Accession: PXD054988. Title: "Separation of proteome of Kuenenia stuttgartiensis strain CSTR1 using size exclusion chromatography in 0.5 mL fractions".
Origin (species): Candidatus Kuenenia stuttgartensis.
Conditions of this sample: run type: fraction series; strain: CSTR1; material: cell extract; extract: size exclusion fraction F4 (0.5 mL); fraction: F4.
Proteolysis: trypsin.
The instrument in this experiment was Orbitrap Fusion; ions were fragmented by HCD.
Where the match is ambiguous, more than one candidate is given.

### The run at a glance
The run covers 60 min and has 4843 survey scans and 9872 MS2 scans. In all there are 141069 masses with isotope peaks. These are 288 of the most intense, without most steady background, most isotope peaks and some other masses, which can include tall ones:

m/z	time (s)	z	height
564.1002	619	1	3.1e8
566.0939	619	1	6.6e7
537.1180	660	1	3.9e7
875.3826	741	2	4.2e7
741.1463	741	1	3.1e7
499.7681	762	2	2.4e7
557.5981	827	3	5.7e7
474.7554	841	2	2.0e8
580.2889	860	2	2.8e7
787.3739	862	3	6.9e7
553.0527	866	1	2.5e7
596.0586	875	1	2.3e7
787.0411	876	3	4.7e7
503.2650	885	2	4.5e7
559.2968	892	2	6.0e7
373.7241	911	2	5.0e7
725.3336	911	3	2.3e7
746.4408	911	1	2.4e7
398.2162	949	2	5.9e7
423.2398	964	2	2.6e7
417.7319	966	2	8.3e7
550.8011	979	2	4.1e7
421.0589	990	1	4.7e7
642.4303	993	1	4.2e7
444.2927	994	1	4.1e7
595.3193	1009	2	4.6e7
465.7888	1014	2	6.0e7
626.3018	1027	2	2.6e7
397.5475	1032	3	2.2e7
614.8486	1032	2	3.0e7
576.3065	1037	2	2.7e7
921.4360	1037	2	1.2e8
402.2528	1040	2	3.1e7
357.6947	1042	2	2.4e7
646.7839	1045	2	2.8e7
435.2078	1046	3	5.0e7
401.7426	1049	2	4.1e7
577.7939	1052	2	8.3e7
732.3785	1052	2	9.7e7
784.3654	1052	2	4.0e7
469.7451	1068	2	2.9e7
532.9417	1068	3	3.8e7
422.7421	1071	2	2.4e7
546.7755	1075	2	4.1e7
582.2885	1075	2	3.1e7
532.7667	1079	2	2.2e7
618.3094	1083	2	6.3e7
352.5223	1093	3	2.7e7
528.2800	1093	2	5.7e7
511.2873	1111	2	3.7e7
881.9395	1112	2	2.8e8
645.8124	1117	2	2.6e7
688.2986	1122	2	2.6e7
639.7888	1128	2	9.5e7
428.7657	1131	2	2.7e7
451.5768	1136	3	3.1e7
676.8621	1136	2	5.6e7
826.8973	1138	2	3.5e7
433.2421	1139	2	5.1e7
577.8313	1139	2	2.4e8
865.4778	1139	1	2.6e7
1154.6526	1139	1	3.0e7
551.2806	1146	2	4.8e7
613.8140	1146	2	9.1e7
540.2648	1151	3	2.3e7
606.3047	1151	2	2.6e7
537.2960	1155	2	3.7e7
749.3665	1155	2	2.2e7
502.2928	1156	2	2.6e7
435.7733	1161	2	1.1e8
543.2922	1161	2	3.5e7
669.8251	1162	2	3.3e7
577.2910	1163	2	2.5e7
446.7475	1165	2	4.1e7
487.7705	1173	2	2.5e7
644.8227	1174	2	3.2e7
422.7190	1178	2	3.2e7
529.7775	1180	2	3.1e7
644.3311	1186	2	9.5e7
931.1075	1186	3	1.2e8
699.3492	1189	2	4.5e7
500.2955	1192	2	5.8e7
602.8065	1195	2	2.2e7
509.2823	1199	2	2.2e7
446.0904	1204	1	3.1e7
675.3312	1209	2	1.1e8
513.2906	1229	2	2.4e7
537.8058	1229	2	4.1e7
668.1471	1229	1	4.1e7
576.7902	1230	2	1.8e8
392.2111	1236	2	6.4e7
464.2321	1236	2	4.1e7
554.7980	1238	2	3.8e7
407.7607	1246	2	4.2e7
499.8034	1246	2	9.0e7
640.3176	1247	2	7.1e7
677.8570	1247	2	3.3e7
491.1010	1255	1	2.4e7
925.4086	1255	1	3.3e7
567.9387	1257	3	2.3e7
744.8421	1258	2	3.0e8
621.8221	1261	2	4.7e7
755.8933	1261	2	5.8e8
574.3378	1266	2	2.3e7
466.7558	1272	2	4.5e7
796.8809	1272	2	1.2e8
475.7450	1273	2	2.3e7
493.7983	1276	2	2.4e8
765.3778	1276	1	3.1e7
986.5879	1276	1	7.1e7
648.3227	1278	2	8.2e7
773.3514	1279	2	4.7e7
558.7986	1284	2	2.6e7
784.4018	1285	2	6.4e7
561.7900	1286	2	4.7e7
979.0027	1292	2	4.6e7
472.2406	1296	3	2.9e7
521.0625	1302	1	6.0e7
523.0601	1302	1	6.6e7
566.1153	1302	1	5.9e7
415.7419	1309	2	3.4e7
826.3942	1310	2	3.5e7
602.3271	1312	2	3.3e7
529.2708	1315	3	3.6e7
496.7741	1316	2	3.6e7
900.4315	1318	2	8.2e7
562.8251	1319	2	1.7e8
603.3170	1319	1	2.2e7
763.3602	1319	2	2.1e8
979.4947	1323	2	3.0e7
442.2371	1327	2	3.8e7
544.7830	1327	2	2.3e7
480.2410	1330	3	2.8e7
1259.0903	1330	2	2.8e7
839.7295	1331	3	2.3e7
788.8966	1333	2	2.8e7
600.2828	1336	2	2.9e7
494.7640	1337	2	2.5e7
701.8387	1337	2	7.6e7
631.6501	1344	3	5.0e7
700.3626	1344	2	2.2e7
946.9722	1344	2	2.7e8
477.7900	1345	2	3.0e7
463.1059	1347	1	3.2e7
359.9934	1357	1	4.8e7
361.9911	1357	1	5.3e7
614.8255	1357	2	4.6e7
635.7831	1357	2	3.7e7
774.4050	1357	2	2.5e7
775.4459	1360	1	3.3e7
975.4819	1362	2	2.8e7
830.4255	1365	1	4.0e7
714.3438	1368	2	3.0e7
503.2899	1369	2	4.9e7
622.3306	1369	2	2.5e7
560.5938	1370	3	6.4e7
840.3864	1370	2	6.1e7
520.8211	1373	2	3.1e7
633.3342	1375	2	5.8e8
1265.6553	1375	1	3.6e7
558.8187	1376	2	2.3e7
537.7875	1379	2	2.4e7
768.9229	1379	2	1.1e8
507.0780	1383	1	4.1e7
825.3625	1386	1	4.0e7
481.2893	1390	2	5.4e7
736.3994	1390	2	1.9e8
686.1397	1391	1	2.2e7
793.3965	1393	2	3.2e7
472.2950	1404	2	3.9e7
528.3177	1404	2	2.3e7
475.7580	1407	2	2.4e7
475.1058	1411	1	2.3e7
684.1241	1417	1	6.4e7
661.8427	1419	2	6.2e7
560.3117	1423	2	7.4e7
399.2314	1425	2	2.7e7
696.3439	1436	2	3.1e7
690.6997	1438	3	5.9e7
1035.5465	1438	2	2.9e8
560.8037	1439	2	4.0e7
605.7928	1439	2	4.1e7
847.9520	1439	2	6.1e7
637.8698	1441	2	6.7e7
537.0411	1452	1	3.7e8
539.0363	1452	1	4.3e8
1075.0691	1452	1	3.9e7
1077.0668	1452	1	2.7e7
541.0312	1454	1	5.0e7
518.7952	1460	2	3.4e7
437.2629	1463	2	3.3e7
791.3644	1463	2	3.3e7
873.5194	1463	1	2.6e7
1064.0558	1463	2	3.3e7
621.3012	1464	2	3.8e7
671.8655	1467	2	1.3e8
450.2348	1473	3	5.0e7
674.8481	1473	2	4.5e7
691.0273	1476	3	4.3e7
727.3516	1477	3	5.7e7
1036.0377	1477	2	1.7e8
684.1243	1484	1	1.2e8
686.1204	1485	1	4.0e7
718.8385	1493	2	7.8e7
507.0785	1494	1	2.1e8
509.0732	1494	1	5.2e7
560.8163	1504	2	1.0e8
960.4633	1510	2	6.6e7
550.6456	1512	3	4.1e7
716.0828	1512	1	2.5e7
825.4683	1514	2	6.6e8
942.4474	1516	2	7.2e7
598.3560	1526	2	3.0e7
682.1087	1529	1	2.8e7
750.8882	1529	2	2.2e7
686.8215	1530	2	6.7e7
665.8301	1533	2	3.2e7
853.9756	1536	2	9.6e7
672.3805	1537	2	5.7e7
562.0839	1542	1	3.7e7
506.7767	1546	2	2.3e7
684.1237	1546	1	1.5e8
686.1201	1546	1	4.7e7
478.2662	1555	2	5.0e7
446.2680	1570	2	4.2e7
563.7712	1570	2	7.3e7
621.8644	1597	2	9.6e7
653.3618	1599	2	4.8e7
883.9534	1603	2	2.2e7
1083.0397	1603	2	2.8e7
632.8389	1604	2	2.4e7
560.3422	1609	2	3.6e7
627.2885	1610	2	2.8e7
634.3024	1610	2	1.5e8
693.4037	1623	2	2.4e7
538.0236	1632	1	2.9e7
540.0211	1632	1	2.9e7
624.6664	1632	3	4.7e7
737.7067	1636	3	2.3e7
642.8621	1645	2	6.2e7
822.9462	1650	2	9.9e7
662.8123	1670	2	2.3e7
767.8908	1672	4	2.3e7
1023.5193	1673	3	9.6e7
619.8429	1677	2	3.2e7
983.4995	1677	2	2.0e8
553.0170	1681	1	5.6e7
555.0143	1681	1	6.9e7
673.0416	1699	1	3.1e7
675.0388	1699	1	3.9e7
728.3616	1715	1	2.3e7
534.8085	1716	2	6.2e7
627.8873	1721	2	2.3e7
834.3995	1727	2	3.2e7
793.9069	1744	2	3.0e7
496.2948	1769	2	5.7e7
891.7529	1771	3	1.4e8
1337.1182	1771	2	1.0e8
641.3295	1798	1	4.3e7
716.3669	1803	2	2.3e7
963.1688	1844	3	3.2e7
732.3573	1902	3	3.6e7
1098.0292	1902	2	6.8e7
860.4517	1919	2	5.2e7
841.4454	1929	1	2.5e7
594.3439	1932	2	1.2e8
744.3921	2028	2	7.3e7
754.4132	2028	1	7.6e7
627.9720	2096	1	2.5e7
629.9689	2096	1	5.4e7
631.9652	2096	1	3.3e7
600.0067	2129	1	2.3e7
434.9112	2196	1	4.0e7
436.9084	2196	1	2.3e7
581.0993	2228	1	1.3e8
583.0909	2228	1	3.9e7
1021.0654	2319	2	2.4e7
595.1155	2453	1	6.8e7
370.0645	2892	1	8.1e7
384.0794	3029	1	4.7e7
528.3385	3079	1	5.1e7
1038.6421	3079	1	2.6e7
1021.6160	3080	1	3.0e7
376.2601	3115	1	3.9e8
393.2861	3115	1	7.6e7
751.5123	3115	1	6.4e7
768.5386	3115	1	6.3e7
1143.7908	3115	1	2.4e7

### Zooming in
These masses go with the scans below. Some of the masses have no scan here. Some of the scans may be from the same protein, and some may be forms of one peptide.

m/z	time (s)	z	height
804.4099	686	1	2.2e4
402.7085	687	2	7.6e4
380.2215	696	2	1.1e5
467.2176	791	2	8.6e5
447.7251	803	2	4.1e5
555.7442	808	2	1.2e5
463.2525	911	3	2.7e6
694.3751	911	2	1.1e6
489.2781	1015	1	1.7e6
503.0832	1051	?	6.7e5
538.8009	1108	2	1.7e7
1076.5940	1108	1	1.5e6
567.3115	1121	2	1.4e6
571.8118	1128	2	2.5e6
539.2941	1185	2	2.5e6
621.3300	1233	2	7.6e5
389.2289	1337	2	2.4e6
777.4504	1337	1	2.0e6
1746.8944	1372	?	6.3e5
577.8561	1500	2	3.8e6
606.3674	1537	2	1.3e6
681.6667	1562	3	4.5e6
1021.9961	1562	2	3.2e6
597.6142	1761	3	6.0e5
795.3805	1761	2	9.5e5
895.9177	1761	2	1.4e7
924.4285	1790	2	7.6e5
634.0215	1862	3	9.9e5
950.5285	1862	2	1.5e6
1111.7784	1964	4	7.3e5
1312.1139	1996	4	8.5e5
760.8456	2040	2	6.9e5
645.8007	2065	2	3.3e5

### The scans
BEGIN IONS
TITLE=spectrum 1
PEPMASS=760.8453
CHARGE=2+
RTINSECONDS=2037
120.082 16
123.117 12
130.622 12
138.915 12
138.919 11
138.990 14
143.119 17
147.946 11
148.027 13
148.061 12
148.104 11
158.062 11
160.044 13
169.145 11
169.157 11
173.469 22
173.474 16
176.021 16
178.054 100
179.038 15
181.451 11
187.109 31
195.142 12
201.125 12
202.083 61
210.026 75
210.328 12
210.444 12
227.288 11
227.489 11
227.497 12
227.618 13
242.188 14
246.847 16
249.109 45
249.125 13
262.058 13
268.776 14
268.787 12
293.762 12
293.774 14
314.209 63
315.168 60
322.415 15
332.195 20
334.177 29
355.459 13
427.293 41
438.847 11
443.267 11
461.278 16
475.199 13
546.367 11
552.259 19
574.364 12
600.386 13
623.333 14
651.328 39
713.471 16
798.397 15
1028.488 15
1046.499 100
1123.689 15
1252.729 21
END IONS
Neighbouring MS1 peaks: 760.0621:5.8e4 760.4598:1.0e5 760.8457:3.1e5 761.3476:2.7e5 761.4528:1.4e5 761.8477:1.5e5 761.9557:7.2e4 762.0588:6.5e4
Best hit: SNLC[Carbamidomethyl]PPWGNVFTE
Certainty: favoured
Interpreted peaks:
immonium F 120.08
y1 148.06
b2 202.08
y2 249.11
b3 315.17
b4 475.20
internal PPWGN 552.26
internal PPWGNV 651.33
y9-H2O 1028.49
y9 1046.50

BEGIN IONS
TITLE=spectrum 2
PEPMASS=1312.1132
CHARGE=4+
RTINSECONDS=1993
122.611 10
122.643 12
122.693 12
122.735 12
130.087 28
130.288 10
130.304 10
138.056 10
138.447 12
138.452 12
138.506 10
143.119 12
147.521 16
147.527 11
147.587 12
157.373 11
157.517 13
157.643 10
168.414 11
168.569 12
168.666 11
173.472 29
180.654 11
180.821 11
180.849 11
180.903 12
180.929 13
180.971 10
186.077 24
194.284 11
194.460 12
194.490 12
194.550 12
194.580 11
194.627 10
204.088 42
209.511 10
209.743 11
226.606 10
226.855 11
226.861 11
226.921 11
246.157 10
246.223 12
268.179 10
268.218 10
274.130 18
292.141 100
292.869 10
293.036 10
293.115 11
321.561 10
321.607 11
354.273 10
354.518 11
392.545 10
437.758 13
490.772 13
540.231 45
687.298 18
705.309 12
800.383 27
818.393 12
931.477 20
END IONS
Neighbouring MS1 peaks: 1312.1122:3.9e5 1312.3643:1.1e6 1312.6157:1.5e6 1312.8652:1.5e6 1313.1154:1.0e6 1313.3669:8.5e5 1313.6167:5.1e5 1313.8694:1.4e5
Best hit: unidentified

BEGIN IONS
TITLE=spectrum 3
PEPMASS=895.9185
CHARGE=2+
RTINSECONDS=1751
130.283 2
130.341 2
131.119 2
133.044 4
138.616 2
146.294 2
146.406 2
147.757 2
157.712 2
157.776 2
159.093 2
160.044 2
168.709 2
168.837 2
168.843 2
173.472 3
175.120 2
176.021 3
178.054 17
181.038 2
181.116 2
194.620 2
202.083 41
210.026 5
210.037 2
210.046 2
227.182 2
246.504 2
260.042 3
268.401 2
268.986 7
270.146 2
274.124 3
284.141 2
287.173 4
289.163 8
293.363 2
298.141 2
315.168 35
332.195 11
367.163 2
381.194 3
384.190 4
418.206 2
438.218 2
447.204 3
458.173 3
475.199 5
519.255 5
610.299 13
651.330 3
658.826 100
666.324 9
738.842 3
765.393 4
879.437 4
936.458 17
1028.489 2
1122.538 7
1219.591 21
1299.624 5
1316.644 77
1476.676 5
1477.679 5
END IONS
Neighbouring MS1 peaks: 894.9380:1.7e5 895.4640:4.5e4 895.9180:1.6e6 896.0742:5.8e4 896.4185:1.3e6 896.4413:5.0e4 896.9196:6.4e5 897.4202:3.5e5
Best hit: SNLC[Carbamidomethyl]PPWGNVFTENR
Certainty: secure
Interpreted peaks:
immonium C(cam) 133.04
immonium W 159.09
y1 175.12
b2 202.08
internal LC[Carbamidomethyl] 274.12
internal PW 284.14
a3 287.17
y2 289.16
b3-NH3 298.14
b3 315.17
internal PPW 381.19
y3 418.21
internal PPWG 438.22
a4 447.20
b4-NH3 458.17
b4 475.20
y4 519.26
y10++ 610.30
internal PPWGNV 651.33
y11++ 658.83
y5 666.32
y12++ 738.84
y6 765.39
y7 879.44
y8 936.46
y9 1122.54
y10 1219.59
y11-NH3 1299.62
y11 1316.64
y12 1476.68
y12 M+1 1477.68

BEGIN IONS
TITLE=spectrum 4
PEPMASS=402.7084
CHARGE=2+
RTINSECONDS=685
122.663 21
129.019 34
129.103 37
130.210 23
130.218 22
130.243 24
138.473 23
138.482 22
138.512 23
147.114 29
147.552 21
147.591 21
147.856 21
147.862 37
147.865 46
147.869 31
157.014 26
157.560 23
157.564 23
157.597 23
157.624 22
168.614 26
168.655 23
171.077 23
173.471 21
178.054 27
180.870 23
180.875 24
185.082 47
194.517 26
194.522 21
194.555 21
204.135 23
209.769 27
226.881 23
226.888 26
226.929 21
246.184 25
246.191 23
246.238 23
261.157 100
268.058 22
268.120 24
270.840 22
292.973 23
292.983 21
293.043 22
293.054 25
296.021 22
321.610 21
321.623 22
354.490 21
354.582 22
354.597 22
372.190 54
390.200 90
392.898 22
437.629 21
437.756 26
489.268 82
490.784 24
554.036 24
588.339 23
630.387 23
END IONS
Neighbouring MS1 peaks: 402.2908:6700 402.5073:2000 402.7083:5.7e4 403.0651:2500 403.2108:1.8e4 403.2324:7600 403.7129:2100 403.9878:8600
Best hit: ESVVEGGK
Certainty: probable
Interpreted peaks:
y1-H2O 129.10
y1 147.11
y2 204.14
y3 261.16
y4-H2O 372.19
y4 390.20
y5 489.27
y6 588.34

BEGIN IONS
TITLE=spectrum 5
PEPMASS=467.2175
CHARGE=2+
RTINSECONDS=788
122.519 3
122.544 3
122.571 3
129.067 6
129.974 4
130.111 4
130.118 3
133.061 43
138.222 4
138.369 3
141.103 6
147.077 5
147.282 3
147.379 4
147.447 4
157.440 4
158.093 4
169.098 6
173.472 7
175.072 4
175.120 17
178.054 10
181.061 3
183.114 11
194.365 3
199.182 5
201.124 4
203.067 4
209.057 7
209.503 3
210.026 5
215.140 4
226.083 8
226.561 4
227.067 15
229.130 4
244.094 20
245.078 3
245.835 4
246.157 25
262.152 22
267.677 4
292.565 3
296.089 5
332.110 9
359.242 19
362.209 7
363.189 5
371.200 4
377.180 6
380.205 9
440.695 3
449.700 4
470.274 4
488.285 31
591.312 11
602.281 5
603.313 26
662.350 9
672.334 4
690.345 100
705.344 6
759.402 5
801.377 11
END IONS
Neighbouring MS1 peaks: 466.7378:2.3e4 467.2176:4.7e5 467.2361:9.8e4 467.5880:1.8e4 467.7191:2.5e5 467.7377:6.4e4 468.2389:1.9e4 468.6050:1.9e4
Best hit: DQSDEIAR
Certainty: secure
Interpreted peaks:
y1-NH3 158.09
internal SD-CO 175.07
y1 175.12
internal SD 203.07
b2-H2O 226.08
b2-NH3 227.07
y2-NH3 229.13
b2 244.09
internal DE 245.08
y2 246.16
internal SDE 332.11
y3 359.24
y4-H2O 470.27
y4 488.29
y5 603.31
y6-H2O 672.33
y6 690.35
y7-NH3 801.38

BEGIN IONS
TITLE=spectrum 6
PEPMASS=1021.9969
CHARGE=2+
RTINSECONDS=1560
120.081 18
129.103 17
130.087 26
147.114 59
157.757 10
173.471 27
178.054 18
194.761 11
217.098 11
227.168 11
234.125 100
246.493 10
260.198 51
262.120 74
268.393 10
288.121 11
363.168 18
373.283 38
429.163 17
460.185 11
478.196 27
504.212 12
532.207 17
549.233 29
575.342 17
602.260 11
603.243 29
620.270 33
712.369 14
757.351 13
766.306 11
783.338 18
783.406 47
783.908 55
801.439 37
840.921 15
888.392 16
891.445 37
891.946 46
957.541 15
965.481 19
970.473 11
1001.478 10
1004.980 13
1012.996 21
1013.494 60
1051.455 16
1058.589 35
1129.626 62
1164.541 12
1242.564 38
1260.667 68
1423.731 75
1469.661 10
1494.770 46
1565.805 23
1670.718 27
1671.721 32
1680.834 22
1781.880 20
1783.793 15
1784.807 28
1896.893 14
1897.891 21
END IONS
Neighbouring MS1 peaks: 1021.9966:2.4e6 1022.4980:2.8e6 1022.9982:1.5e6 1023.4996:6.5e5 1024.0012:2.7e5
Best hit: NFTDAAYMATRPESDLIK
Certainty: secure
Interpreted peaks:
immonium F 120.08
y1-H2O 129.10
y1-NH3 130.09
y1 147.11
a2 234.13
y2 260.20
b2 262.12
internal TDA 288.12
b3 363.17
y3 373.28
internal PESD 429.16
b4-H2O 460.19
b4 478.20
b5-NH3 532.21
b5 549.23
y5 575.34
b6-H2O 602.26
b6-NH3 603.24
b6 620.27
y12++ 712.37
b7-NH3 766.31
b7 783.34
y14++ 783.41
y14++ M+1 783.91
y7 801.44
y15++ 840.92
y16++ 891.45
y16++ M+1 891.95
y8 957.54
p-H2O++ 1013.00
p-NH3++ 1013.49
y9 1058.59
y10 1129.63
b11 1242.56
y11 1260.67
y12 1423.73
y13 1494.77
y14 1565.81
b15 1670.72
b15 M+1 1671.72
y15 1680.83
y16 1781.88
b16 1783.79
b16 M+1 1784.81
b17 1896.89
b17 M+1 1897.89

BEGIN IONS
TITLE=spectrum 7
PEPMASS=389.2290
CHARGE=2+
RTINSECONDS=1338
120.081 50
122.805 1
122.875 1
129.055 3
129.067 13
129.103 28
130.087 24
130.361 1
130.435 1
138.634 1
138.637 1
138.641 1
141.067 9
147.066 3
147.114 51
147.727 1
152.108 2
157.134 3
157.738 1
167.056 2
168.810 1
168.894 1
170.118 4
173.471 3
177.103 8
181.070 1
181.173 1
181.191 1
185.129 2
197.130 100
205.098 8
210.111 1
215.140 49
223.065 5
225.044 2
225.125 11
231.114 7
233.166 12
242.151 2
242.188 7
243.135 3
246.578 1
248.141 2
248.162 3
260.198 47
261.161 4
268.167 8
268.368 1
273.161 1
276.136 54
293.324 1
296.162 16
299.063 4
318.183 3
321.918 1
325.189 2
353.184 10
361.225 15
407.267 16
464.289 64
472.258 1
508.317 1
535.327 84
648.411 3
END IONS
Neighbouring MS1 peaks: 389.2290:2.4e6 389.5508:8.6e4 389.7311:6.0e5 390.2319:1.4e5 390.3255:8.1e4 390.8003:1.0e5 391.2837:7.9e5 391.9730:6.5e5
Best hit: ELAGFIK
Certainty: secure
Interpreted peaks:
immonium F 120.08
internal AG 129.07
y1-H2O 129.10
y1-NH3 130.09
y1 147.11
internal LA-CO 157.13
internal GF-CO 177.10
internal LA 185.13
internal GF 205.10
a2 215.14
b2-H2O 225.13
internal FI-CO 233.17
internal LAG 242.15
y2-H2O 242.19
b2 243.14
y2 260.20
internal FI 261.16
y5++ 268.17
internal AGF 276.14
b3-H2O 296.16
internal GFI 318.18
b4-H2O 353.18
y3 407.27
y4 464.29
y5 535.33
y6 648.41

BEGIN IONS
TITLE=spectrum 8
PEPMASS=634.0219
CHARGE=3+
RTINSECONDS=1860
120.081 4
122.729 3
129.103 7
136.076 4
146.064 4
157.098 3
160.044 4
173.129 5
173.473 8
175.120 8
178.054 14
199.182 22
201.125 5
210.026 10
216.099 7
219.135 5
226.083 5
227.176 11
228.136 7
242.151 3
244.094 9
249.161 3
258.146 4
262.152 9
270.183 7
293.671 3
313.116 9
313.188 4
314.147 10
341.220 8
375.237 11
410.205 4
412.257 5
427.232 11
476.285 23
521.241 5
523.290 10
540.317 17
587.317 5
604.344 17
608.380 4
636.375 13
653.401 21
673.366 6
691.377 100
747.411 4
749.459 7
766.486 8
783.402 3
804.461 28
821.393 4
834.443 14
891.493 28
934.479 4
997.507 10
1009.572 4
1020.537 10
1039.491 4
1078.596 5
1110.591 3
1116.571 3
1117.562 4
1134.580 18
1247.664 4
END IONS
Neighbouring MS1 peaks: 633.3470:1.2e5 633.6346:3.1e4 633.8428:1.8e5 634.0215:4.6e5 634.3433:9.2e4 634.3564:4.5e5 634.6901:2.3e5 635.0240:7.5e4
Best hit: ILNAQLINESISQTLSR
Certainty: secure
Interpreted peaks:
internal SI-CO 173.13
y1 175.12
a2 199.18
internal SI 201.13
internal SQ 216.10
internal NE-H2O 226.08
b2 227.18
internal LN 228.14
internal QL 242.15
internal NE 244.09
y2 262.15
y5-H2O++ 293.67
internal AQL 313.19
internal NAQ 314.15
b3 341.22
y3 375.24
b4 412.26
internal LNAQ 427.23
y4 476.29
b5-NH3 523.29
b5 540.32
y5-NH3 587.32
y5 604.34
b6-NH3 636.38
b6 653.40
y6-H2O 673.37
y6 691.38
b7-NH3 749.46
b7 766.49
y7 804.46
y8 891.49
b9 1009.57
y9 1020.54
b10-H2O 1078.60
y10-H2O 1116.57
y10-NH3 1117.56
y10 1134.58
y11 1247.66

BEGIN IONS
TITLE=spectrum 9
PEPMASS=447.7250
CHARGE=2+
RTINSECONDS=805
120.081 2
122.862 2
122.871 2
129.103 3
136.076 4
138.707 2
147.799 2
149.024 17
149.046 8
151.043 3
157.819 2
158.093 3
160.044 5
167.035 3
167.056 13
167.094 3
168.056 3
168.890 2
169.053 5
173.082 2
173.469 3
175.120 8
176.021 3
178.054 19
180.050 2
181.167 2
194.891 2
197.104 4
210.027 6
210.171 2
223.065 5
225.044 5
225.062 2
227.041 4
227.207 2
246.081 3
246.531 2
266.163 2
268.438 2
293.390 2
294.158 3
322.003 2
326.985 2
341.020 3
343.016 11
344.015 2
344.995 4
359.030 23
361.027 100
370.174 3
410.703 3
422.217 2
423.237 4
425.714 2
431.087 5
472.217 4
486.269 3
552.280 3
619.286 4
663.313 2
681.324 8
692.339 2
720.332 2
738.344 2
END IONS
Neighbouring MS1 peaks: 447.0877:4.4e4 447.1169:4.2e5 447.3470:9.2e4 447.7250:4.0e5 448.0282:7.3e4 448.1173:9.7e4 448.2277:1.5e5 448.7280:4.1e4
Best hit: unidentified

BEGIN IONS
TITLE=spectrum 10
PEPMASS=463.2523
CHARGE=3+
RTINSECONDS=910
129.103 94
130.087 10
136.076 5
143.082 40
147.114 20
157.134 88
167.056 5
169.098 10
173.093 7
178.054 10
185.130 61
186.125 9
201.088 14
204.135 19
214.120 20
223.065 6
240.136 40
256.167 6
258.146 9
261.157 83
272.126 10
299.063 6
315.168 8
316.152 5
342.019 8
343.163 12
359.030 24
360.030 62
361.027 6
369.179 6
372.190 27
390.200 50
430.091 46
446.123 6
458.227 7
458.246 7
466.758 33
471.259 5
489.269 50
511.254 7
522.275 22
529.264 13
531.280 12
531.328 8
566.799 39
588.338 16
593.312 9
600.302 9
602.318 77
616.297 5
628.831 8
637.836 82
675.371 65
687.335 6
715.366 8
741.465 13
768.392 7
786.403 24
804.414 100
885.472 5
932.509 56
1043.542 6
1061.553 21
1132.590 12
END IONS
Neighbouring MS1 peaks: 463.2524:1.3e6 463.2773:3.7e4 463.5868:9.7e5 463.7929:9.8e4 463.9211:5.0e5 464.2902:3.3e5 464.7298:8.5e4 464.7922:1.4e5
Relative to scan 4, the neutral mass is about 583.33 Da heavier. Recurring here: scan 4's y1, y2, y3, y4, y5 and y6.
Best hit: IAAAEKESVVEGGK
Certainty: secure
Interpreted peaks:
y1-H2O 129.10
y1-NH3 130.09
internal AA 143.08
y1 147.11
a2 157.13
internal AE-CO 173.09
b2 185.13
y2-H2O 186.13
internal AE 201.09
y2 204.14
internal AAA 214.12
internal EK-H2O 240.14
b3 256.17
internal EK 258.15
y3 261.16
internal AAE 272.13
internal ESV 316.15
internal AAAE 343.16
y4-H2O 372.19
y4 390.20
internal AEKE 458.23
y9-NH3++ 458.25
y9++ 466.76
y5-H2O 471.26
y5 489.27
y10-H2O++ 522.28
y10++ 531.28
y11++ 566.80
y6 588.34
y12-H2O++ 593.31
y12++ 602.32
y13-H2O++ 628.83
y13++ 637.84
y7 675.37
y8-H2O 786.40
y8 804.41
y9 932.51
y10-H2O 1043.54
y10 1061.55
y11 1132.59

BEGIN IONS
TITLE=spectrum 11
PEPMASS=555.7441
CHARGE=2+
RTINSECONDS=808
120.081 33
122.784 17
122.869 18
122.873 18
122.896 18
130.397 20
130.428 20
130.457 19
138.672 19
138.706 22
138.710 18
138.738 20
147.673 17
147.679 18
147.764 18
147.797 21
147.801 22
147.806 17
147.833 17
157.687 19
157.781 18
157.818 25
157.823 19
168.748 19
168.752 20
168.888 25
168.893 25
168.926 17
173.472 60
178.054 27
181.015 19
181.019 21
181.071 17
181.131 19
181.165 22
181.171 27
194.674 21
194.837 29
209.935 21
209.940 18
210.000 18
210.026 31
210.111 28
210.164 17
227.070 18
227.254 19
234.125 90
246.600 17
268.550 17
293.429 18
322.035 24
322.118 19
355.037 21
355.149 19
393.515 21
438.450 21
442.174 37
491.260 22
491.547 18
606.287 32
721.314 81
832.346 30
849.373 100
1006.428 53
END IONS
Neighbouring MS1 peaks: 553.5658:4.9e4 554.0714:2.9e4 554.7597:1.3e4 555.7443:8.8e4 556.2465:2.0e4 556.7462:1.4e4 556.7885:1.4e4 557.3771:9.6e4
Best hit: NFQDDTSQR
Certainty: secure
Interpreted peaks:
immonium F 120.08
a2 234.13
y4 491.26
y5 606.29
y6 721.31
y7-NH3 832.35
y7 849.37

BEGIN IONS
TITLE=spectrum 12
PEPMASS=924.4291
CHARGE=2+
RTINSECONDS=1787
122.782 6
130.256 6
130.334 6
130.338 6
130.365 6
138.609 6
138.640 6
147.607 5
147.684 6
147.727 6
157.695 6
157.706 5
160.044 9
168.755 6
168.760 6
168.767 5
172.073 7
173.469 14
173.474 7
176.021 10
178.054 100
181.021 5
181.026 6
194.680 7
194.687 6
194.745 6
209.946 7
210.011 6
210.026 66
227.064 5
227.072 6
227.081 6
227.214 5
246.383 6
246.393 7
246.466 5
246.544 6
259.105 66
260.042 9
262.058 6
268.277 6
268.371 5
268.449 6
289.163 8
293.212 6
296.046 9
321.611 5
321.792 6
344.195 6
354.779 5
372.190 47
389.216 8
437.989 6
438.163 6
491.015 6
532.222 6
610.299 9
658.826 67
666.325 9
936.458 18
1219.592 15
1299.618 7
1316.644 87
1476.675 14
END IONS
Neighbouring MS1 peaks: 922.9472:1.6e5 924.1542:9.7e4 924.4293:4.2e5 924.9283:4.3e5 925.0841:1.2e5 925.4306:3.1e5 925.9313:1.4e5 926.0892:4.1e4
Against scan 3, the neutral mass is about 57.02 Da heavier. Shared peaks include scan 3's y2, y5, y8, y10, y10++, y11, y11++ and y12. Moved by the same mass: that scan's b2 to 259.11, b3 to 372.19, b4 to 532.22.
Best hit: [Carbamidomethyl]-SNLC[Carbamidomethyl]PPWGNVFTENR
Certainty: favoured
Interpreted peaks:
internal GN 172.07
b2 259.11
y2 289.16
a3 344.20
b3 372.19
b4 532.22
y10++ 610.30
y11++ 658.83
y5 666.33
y8 936.46
y10 1219.59
y11-NH3 1299.62
y11 1316.64
y12 1476.68

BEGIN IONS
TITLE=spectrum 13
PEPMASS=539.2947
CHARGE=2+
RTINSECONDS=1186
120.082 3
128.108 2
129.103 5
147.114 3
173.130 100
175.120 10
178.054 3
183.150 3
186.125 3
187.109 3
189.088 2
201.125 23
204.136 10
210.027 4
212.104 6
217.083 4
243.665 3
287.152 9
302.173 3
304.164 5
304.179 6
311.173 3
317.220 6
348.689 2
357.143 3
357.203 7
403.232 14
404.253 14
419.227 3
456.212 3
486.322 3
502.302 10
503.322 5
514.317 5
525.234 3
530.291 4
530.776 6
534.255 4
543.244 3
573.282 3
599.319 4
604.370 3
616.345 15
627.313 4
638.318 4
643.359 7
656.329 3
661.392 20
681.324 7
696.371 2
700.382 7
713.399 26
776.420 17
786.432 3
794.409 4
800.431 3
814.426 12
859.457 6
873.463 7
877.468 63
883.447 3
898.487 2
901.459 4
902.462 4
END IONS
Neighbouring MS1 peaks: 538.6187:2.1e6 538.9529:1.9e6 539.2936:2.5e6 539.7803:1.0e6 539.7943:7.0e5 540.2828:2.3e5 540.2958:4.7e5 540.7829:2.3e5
Best hit: SITN[Deamidated]GTVSIGK
Certainty: secure
Interpreted peaks:
y1-H2O 129.10
y1 147.11
a2 173.13
y2-H2O 186.13
y2-NH3 187.11
internal TN[Deamidated]-CO 189.09
b2 201.13
y2 204.14
internal TN[Deamidated] 217.08
b3 302.17
y3 317.22
y4 404.25
b5-H2O 456.21
y5 503.32
p-H2O++ 530.29
y6 604.37
b7-H2O 656.33
y7 661.39
y8 776.42
y9-H2O 859.46
y9 877.47

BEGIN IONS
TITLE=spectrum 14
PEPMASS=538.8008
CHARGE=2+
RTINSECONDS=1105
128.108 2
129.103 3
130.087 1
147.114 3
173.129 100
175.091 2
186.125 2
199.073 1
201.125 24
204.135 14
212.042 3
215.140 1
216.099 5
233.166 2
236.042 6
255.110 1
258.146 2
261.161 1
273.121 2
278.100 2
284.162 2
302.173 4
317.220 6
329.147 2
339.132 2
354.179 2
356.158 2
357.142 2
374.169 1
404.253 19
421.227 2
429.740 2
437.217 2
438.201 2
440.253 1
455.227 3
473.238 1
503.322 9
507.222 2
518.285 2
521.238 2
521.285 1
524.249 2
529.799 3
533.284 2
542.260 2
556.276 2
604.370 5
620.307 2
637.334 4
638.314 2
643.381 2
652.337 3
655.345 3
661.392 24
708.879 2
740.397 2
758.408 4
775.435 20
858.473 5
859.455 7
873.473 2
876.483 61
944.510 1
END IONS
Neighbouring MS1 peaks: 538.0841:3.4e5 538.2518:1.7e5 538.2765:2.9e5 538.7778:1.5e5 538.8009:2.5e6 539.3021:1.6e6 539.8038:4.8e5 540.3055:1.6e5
Compared with scan 13, the neutral mass is about 0.99 Da lighter. Recurring here: scan 13's b3, y1, y2, y3, y4, y5, y6 and y7. Shifted by that mass: that scan's y8 to 775.44, y9 to 876.48.
Best hit: SITNGTVSIGK
Certainty: secure
Interpreted peaks:
y1-H2O 129.10
y1-NH3 130.09
y1 147.11
a2 173.13
y2-H2O 186.13
b2 201.13
y2 204.14
internal IT 215.14
internal TN 216.10
internal TNG-H2O 255.11
internal GTV 258.15
internal TNG 273.12
b3-H2O 284.16
b3 302.17
y3 317.22
internal TNGT 374.17
y4 404.25
y9-H2O++ 429.74
b5-H2O 455.23
b5 473.24
y5 503.32
p-H2O++ 529.80
b6-H2O 556.28
y6 604.37
y7-H2O 643.38
b7-H2O 655.35
y7 661.39
y8-NH3 758.41
y8 775.44
y9-H2O 858.47
y9-NH3 859.46
b9 873.47
y9 876.48

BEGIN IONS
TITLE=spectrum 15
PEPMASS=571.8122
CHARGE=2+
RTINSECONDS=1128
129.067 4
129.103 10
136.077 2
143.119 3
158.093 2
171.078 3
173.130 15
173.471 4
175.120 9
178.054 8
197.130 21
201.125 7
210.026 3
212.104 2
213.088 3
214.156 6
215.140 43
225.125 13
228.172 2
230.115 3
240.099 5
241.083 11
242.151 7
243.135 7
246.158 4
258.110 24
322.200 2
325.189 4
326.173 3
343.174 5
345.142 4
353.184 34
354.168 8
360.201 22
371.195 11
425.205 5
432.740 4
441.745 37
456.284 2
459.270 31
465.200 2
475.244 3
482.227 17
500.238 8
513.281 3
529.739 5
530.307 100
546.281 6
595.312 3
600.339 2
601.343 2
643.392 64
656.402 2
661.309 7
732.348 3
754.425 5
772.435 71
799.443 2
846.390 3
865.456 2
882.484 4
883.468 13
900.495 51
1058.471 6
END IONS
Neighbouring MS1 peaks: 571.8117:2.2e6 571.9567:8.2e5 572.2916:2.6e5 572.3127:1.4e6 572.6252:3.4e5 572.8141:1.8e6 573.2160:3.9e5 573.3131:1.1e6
Best hit: EIQEIAVNAR
Certainty: secure
Interpreted peaks:
y1-NH3 158.09
y1 175.12
internal IQ-CO 214.16
a2 215.14
b2-H2O 225.13
internal QE-CO 230.12
internal QE-H2O 240.10
internal IQ 242.15
b2 243.14
y2 246.16
internal QE 258.11
y6++ 322.20
y3-NH3 343.17
b3-H2O 353.18
b3-NH3 354.17
y3 360.20
b3 371.20
y8-H2O++ 441.75
y4 459.27
b4-H2O 482.23
b4 500.24
y5-NH3 513.28
y5 530.31
b5-H2O 595.31
y6 643.39
y7-H2O 754.43
y7 772.44
y8-H2O 882.48
y8-NH3 883.47
y8 900.50

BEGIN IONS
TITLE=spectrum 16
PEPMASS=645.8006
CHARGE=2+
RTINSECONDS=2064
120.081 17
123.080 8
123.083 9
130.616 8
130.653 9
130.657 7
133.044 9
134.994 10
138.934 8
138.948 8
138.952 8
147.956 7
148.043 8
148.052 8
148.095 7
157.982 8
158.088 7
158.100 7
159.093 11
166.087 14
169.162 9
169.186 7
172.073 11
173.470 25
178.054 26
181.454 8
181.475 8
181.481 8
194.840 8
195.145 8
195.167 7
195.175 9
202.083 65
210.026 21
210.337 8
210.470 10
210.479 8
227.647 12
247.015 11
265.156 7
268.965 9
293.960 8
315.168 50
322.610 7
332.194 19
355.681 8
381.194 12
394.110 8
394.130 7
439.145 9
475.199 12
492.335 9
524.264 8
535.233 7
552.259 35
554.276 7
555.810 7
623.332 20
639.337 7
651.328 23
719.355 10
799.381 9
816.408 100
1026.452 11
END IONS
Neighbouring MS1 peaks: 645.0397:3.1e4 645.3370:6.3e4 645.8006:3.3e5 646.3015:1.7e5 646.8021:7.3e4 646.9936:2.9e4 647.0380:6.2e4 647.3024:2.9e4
Compared with scan 3, the neutral mass is about 500.24 Da lighter. Recurring here: that scan's b2, b3 and b4. Shifted by that mass: that scan's y5 to 166.09 (y1 here), y6 to 265.16 (y2 here), y10 to 719.36 (y6 here), y11 to 816.41 (y7 here).
Best hit: SNLC[Carbamidomethyl]PPWGNVF
Certainty: secure
Interpreted peaks:
immonium F 120.08
immonium C(cam) 133.04
immonium W 159.09
y1 166.09
b2 202.08
y2 265.16
b3 315.17
internal PPW 381.19
b4 475.20
internal PPWGN 552.26
internal PWGNV 554.28
internal PPWGNV 651.33
y6 719.36
y7-NH3 799.38
y7 816.41
b9 1026.45

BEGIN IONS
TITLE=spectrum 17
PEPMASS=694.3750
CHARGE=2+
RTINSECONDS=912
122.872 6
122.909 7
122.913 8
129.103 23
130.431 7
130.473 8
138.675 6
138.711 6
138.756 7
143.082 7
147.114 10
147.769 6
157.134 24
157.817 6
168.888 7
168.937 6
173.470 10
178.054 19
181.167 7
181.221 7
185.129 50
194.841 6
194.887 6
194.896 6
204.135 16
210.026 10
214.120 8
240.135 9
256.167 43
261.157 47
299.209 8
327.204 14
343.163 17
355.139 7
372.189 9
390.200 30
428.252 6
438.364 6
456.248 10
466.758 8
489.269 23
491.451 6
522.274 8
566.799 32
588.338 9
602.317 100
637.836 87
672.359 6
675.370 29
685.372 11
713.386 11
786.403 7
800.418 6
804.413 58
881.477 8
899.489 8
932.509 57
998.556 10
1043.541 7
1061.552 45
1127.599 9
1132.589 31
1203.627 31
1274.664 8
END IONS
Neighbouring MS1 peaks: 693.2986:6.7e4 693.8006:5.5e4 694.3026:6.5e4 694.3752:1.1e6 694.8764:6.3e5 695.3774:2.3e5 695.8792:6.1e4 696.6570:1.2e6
The same neutral mass as scan 10, at another charge and at about the same time. Shared peaks include that scan's y8, y9, y9++, y10, y11, y11++, y12++ and y13++.
Best hit: IAAAEKESVVEGGK
Certainty: secure
Interpreted peaks:
y1-H2O 129.10
internal AA 143.08
y1 147.11
a2 157.13
b2 185.13
y2 204.14
internal AAA 214.12
b3 256.17
y3 261.16
a4 299.21
b4 327.20
internal AAAE 343.16
y4-H2O 372.19
y4 390.20
a5 428.25
b5 456.25
y9++ 466.76
y5 489.27
y10-H2O++ 522.27
y11++ 566.80
y6 588.34
y12++ 602.32
y13++ 637.84
y7 675.37
p-H2O++ 685.37
b7 713.39
y8-H2O 786.40
b8 800.42
y8 804.41
b9-H2O 881.48
b9 899.49
y9 932.51
b10 998.56
y10-H2O 1043.54
y10 1061.55
b11 1127.60
y11 1132.59
y12 1203.63
y13 1274.66

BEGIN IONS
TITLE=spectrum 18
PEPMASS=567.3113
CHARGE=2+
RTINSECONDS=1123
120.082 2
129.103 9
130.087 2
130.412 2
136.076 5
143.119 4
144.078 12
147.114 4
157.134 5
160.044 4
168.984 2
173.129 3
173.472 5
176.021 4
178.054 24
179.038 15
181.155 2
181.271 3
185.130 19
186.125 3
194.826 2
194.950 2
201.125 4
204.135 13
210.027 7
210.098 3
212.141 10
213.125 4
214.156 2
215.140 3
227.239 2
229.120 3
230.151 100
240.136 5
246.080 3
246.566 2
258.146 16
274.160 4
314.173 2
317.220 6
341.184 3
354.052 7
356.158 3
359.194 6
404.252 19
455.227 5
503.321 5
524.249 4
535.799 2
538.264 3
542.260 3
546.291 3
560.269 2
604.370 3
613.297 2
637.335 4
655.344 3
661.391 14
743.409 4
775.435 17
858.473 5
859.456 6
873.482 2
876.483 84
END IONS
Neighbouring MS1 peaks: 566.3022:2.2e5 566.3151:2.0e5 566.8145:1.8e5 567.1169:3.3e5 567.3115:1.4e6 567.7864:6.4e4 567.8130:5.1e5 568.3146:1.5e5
Relative to scan 14, this peptide measures about 57.02 Da heavier. The peaks in common include that scan's y2, y3, y4, y5, y6, y7, y8 and y9. Shifted by that mass: scan 14's b2 to 258.15, b3 to 359.19.
Best hit: [Carbamidomethyl]-SITNGTVSIGK
Certainty: uncertain
Interpreted peaks:
y1-H2O 129.10
y1-NH3 130.09
y1 147.11
internal TV-CO 173.13
y2-H2O 186.13
internal TV 201.13
y2 204.14
internal IT 215.14
a2 230.15
b2-H2O 240.14
b2 258.15
y3 317.22
b3-H2O 341.18
b3 359.19
y4 404.25
b4-H2O 455.23
y5 503.32
y6 604.37
b6-H2O 613.30
y7 661.39
y8 775.44
y9-H2O 858.47
y9-NH3 859.46
y9 876.48

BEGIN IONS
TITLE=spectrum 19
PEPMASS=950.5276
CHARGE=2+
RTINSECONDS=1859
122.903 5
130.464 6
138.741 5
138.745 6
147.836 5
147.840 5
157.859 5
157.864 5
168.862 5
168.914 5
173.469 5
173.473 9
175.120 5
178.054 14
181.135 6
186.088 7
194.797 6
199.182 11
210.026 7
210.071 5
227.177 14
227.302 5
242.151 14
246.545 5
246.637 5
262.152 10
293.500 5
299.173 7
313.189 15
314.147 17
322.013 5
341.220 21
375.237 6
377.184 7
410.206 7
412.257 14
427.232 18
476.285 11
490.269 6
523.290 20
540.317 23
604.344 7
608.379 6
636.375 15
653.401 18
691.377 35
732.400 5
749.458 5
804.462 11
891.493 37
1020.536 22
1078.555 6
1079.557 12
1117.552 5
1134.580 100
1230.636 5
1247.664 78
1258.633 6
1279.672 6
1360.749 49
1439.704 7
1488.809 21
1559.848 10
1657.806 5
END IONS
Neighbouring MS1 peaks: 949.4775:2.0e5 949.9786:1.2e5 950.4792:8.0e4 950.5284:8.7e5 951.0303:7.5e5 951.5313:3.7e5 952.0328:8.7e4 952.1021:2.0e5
The same neutral mass as scan 8, in a different charge state and at about the same time. Shared peaks include scan 8's y4, y5, y6, y7, y8, y9, y10 and y11.
Best hit: ILNAQLINESISQTLSR
Certainty: secure
Interpreted peaks:
y1 175.12
internal NA 186.09
a2 199.18
b2 227.18
internal QL 242.15
y2 262.15
internal LNA 299.17
internal AQL 313.19
internal NAQ 314.15
b3 341.22
y3 375.24
b4 412.26
internal LNAQ 427.23
y4 476.29
b5-NH3 523.29
b5 540.32
y5 604.34
b6-NH3 636.38
b6 653.40
y6 691.38
b7-NH3 749.46
y7 804.46
y8 891.49
y9 1020.54
y10-NH3 1117.55
y10 1134.58
y11-NH3 1230.64
y11 1247.66
y12 1360.75
y13 1488.81
y14 1559.85

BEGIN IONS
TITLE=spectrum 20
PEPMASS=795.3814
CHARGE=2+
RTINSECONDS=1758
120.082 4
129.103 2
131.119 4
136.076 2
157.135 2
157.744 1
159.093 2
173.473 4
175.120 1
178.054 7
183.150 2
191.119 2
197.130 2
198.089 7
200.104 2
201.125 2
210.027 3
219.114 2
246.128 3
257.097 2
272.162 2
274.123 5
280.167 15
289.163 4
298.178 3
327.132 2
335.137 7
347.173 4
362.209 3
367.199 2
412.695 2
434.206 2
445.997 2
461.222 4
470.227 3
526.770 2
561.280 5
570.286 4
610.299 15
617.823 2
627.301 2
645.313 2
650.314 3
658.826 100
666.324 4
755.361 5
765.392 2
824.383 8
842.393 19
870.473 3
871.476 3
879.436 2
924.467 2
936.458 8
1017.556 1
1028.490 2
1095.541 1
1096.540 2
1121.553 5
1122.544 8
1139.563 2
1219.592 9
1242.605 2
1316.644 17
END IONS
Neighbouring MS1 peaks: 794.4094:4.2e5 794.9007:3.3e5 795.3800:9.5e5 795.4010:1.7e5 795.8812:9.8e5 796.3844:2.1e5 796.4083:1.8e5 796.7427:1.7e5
Relative to scan 3, this peptide measures about 201.07 Da lighter. The two peak together, so the shorter may have broken off the longer in the ion source. Shared peaks include that scan's y6, y7, y8, y9, y10, y10++, y11 and y11++. Moved by the same mass: that scan's b4 to 274.12 (b2 here).
Best hit: LC[Carbamidomethyl]PPWGNVFTENR
Certainty: secure
Interpreted peaks:
immonium F 120.08
immonium W 159.09
y1 175.12
a2 246.13
b2 274.12
y2 289.16
y10++ 610.30
y11-NH3++ 650.31
y11++ 658.83
y5 666.32
y6 765.39
y7 879.44
y8 936.46
y9 1122.54
y10 1219.59
y11 1316.64

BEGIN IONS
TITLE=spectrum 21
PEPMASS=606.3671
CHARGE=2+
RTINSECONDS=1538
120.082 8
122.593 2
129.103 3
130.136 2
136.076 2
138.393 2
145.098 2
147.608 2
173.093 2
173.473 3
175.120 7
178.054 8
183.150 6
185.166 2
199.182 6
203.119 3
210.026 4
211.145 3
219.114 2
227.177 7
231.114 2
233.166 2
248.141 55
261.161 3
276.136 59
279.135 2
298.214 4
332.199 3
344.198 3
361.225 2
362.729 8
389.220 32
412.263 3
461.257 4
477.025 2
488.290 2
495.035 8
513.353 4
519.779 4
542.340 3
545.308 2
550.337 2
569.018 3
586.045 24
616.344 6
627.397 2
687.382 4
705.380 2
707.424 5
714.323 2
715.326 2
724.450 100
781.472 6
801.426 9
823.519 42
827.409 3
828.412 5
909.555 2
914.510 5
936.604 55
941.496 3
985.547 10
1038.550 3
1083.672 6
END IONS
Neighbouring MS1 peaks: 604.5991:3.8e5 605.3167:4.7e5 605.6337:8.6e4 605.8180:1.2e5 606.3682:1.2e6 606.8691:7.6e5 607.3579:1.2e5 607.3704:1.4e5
Best hit: [Carbamidomethyl]-AFIVPNPLKR
Certainty: favoured
Interpreted peaks:
immonium F 120.08
y1 175.12
internal PL-CO 183.15
internal PL 211.15
internal FI-CO 233.17
a2 248.14
internal FI 261.16
b2 276.14
a3 361.23
y6++ 362.73
b3 389.22
y7++ 412.26
b4 488.29
y4 513.35
y9++ 542.34
internal PNPLK 550.34
y5 627.40
y6-NH3 707.42
y6 724.45
y7 823.52
y8 936.60
y9 1083.67

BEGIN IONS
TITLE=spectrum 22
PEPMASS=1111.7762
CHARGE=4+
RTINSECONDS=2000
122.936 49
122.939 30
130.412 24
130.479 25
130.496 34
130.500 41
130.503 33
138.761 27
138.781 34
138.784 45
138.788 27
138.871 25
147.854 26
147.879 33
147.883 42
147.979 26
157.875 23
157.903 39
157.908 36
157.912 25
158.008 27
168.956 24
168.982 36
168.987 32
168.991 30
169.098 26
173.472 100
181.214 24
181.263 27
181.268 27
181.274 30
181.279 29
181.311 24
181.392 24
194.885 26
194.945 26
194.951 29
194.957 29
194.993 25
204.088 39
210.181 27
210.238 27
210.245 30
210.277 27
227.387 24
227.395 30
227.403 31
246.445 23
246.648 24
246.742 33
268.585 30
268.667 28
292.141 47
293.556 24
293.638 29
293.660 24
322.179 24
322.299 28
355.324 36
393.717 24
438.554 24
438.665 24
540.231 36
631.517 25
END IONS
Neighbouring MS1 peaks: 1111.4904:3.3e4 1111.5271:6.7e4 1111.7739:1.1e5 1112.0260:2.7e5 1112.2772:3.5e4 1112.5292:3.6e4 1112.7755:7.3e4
Best hit: unassigned

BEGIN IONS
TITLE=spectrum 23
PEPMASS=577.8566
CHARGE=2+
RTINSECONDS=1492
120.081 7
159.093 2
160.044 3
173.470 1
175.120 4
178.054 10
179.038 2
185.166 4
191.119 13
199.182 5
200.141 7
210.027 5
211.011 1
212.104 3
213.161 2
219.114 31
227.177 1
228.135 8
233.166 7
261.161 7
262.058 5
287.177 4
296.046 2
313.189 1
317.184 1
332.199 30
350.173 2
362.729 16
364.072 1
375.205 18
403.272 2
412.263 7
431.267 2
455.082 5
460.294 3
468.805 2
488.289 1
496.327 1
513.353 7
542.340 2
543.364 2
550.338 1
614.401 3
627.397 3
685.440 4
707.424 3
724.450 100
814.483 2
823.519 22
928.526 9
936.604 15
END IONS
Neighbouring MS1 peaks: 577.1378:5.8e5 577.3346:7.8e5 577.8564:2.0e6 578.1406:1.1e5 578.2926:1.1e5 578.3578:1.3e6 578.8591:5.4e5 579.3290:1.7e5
Best hit: AFIVPNPLKR
Certainty: secure
Interpreted peaks:
immonium F 120.08
y1 175.12
internal IV-CO 185.17
a2 191.12
internal PN 212.10
internal IV 213.16
b2 219.11
internal FI-CO 233.17
internal FI 261.16
b3 332.20
y6++ 362.73
a4 403.27
y7++ 412.26
b4 431.27
y8-NH3++ 460.29
y8++ 468.81
y4-NH3 496.33
y4 513.35
y9++ 542.34
internal PNPLK 550.34
y5 627.40
y6-NH3 707.42
y6 724.45
y7 823.52
y8 936.60

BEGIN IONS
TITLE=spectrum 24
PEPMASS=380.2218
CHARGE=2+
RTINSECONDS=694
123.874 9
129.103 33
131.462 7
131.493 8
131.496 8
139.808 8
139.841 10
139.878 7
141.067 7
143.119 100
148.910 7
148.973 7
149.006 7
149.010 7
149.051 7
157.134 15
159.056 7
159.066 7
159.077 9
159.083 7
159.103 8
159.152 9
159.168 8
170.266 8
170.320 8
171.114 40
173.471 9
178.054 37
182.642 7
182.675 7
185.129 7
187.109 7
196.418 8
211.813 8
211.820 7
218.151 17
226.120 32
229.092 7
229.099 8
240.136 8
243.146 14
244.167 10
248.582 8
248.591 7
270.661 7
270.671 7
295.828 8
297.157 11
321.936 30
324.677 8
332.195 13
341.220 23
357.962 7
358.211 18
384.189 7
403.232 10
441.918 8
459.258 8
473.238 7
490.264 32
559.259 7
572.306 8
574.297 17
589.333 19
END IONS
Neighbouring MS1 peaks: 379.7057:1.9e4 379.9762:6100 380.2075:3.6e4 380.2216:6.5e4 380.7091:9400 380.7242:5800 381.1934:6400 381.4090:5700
Best hit: AVVSANKA
Certainty: probable
Interpreted peaks:
a2 143.12
b2 171.11
y2 218.15
y3 332.20
y4 403.23
y5-NH3 473.24
y5 490.26
y6-NH3 572.31
y6 589.33

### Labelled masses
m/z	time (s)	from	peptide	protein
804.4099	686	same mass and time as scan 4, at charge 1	ESVVEGGK	Putative (Monoheme) protein (A0A6G7GLE1)
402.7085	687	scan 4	ESVVEGGK	Putative (Monoheme) protein (A0A6G7GLE1)
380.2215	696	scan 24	AVVSANKA	secF
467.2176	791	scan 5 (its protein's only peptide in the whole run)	DQSDEIAR	MotB (rests on one peptide)
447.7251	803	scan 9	no label	-
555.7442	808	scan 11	NFQDDTSQR	Putative C-terminal processing peptidase (Q1Q204)
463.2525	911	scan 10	IAAAEKESVVEGGK	Putative (Monoheme) protein (A0A6G7GLE1)
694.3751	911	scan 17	IAAAEKESVVEGGK	Putative (Monoheme) protein (A0A6G7GLE1)
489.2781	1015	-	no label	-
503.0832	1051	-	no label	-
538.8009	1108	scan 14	SITNGTVSIGK	Putative (Monoheme) protein (A0A6G7GLE1)
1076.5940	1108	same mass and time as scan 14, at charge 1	SITNGTVSIGK	Putative (Monoheme) protein (A0A6G7GLE1)
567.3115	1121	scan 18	[Carbamidomethyl]-SITNGTVSIGK (uncertain)	Putative (Monoheme) protein (A0A6G7GLE1), if the peptide is right
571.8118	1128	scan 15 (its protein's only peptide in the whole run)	EIQEIAVNAR	sucB (rests on one peptide)
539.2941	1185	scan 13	SITN[Deamidated]GTVSIGK	Putative (Monoheme) protein (A0A6G7GLE1)
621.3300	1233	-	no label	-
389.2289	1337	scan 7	ELAGFIK	Putative (Monoheme) protein (A0A6G7GLE1)
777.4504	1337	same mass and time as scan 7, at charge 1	ELAGFIK	Putative (Monoheme) protein (A0A6G7GLE1)
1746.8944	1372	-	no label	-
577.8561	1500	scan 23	AFIVPNPLKR	secF
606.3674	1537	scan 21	[Carbamidomethyl]-AFIVPNPLKR (uncertain)	secF, if the peptide is right
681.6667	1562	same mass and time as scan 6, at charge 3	NFTDAAYMATRPESDLIK	Putative (Monoheme) protein (A0A6G7GLE1)
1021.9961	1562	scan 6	NFTDAAYMATRPESDLIK	Putative (Monoheme) protein (A0A6G7GLE1)
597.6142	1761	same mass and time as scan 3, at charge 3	SNLC[Carbamidomethyl]PPWGNVFTENR	Putative (Monoheme) protein (A0A6G7GLE1)
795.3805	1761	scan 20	LC[Carbamidomethyl]PPWGNVFTENR	Putative (Monoheme) protein (A0A6G7GLE1)
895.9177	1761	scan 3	SNLC[Carbamidomethyl]PPWGNVFTENR	Putative (Monoheme) protein (A0A6G7GLE1)
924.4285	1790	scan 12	[Carbamidomethyl]-SNLC[Carbamidomethyl]PPWGNVFTENR (uncertain)	Putative (Monoheme) protein (A0A6G7GLE1), if the peptide is right
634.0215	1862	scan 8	ILNAQLINESISQTLSR	secF
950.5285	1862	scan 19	ILNAQLINESISQTLSR	secF
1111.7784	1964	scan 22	no label	-
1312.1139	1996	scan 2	no label	-
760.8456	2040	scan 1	SNLC[Carbamidomethyl]PPWGNVFTE (uncertain)	Putative (Monoheme) protein (A0A6G7GLE1), if the peptide is right
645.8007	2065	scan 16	SNLC[Carbamidomethyl]PPWGNVF	Putative (Monoheme) protein (A0A6G7GLE1)

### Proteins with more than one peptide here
- Scans 3, 4, 6, 7, 10, 13, 14, 16, 17 and 20: 8 peptides of Putative (Monoheme) protein (KsCSTR_07930, A0A6G7GLE1, Kuenenia stuttgartiensis). These scans cover residues 77-120, 123-129 and 139-152 of its 188 residues. Scans 1, 12 and 18 may belong here too.
- Scans 8, 19, 23 and 24: 3 peptides of Multifunctional fusion protein (secF, A0A6G7GKN5, Kuenenia stuttgartiensis). These scans cover residues 950-959, 1066-1082 and 1151-1158 of its 1158 residues. Scan 21 may belong here too.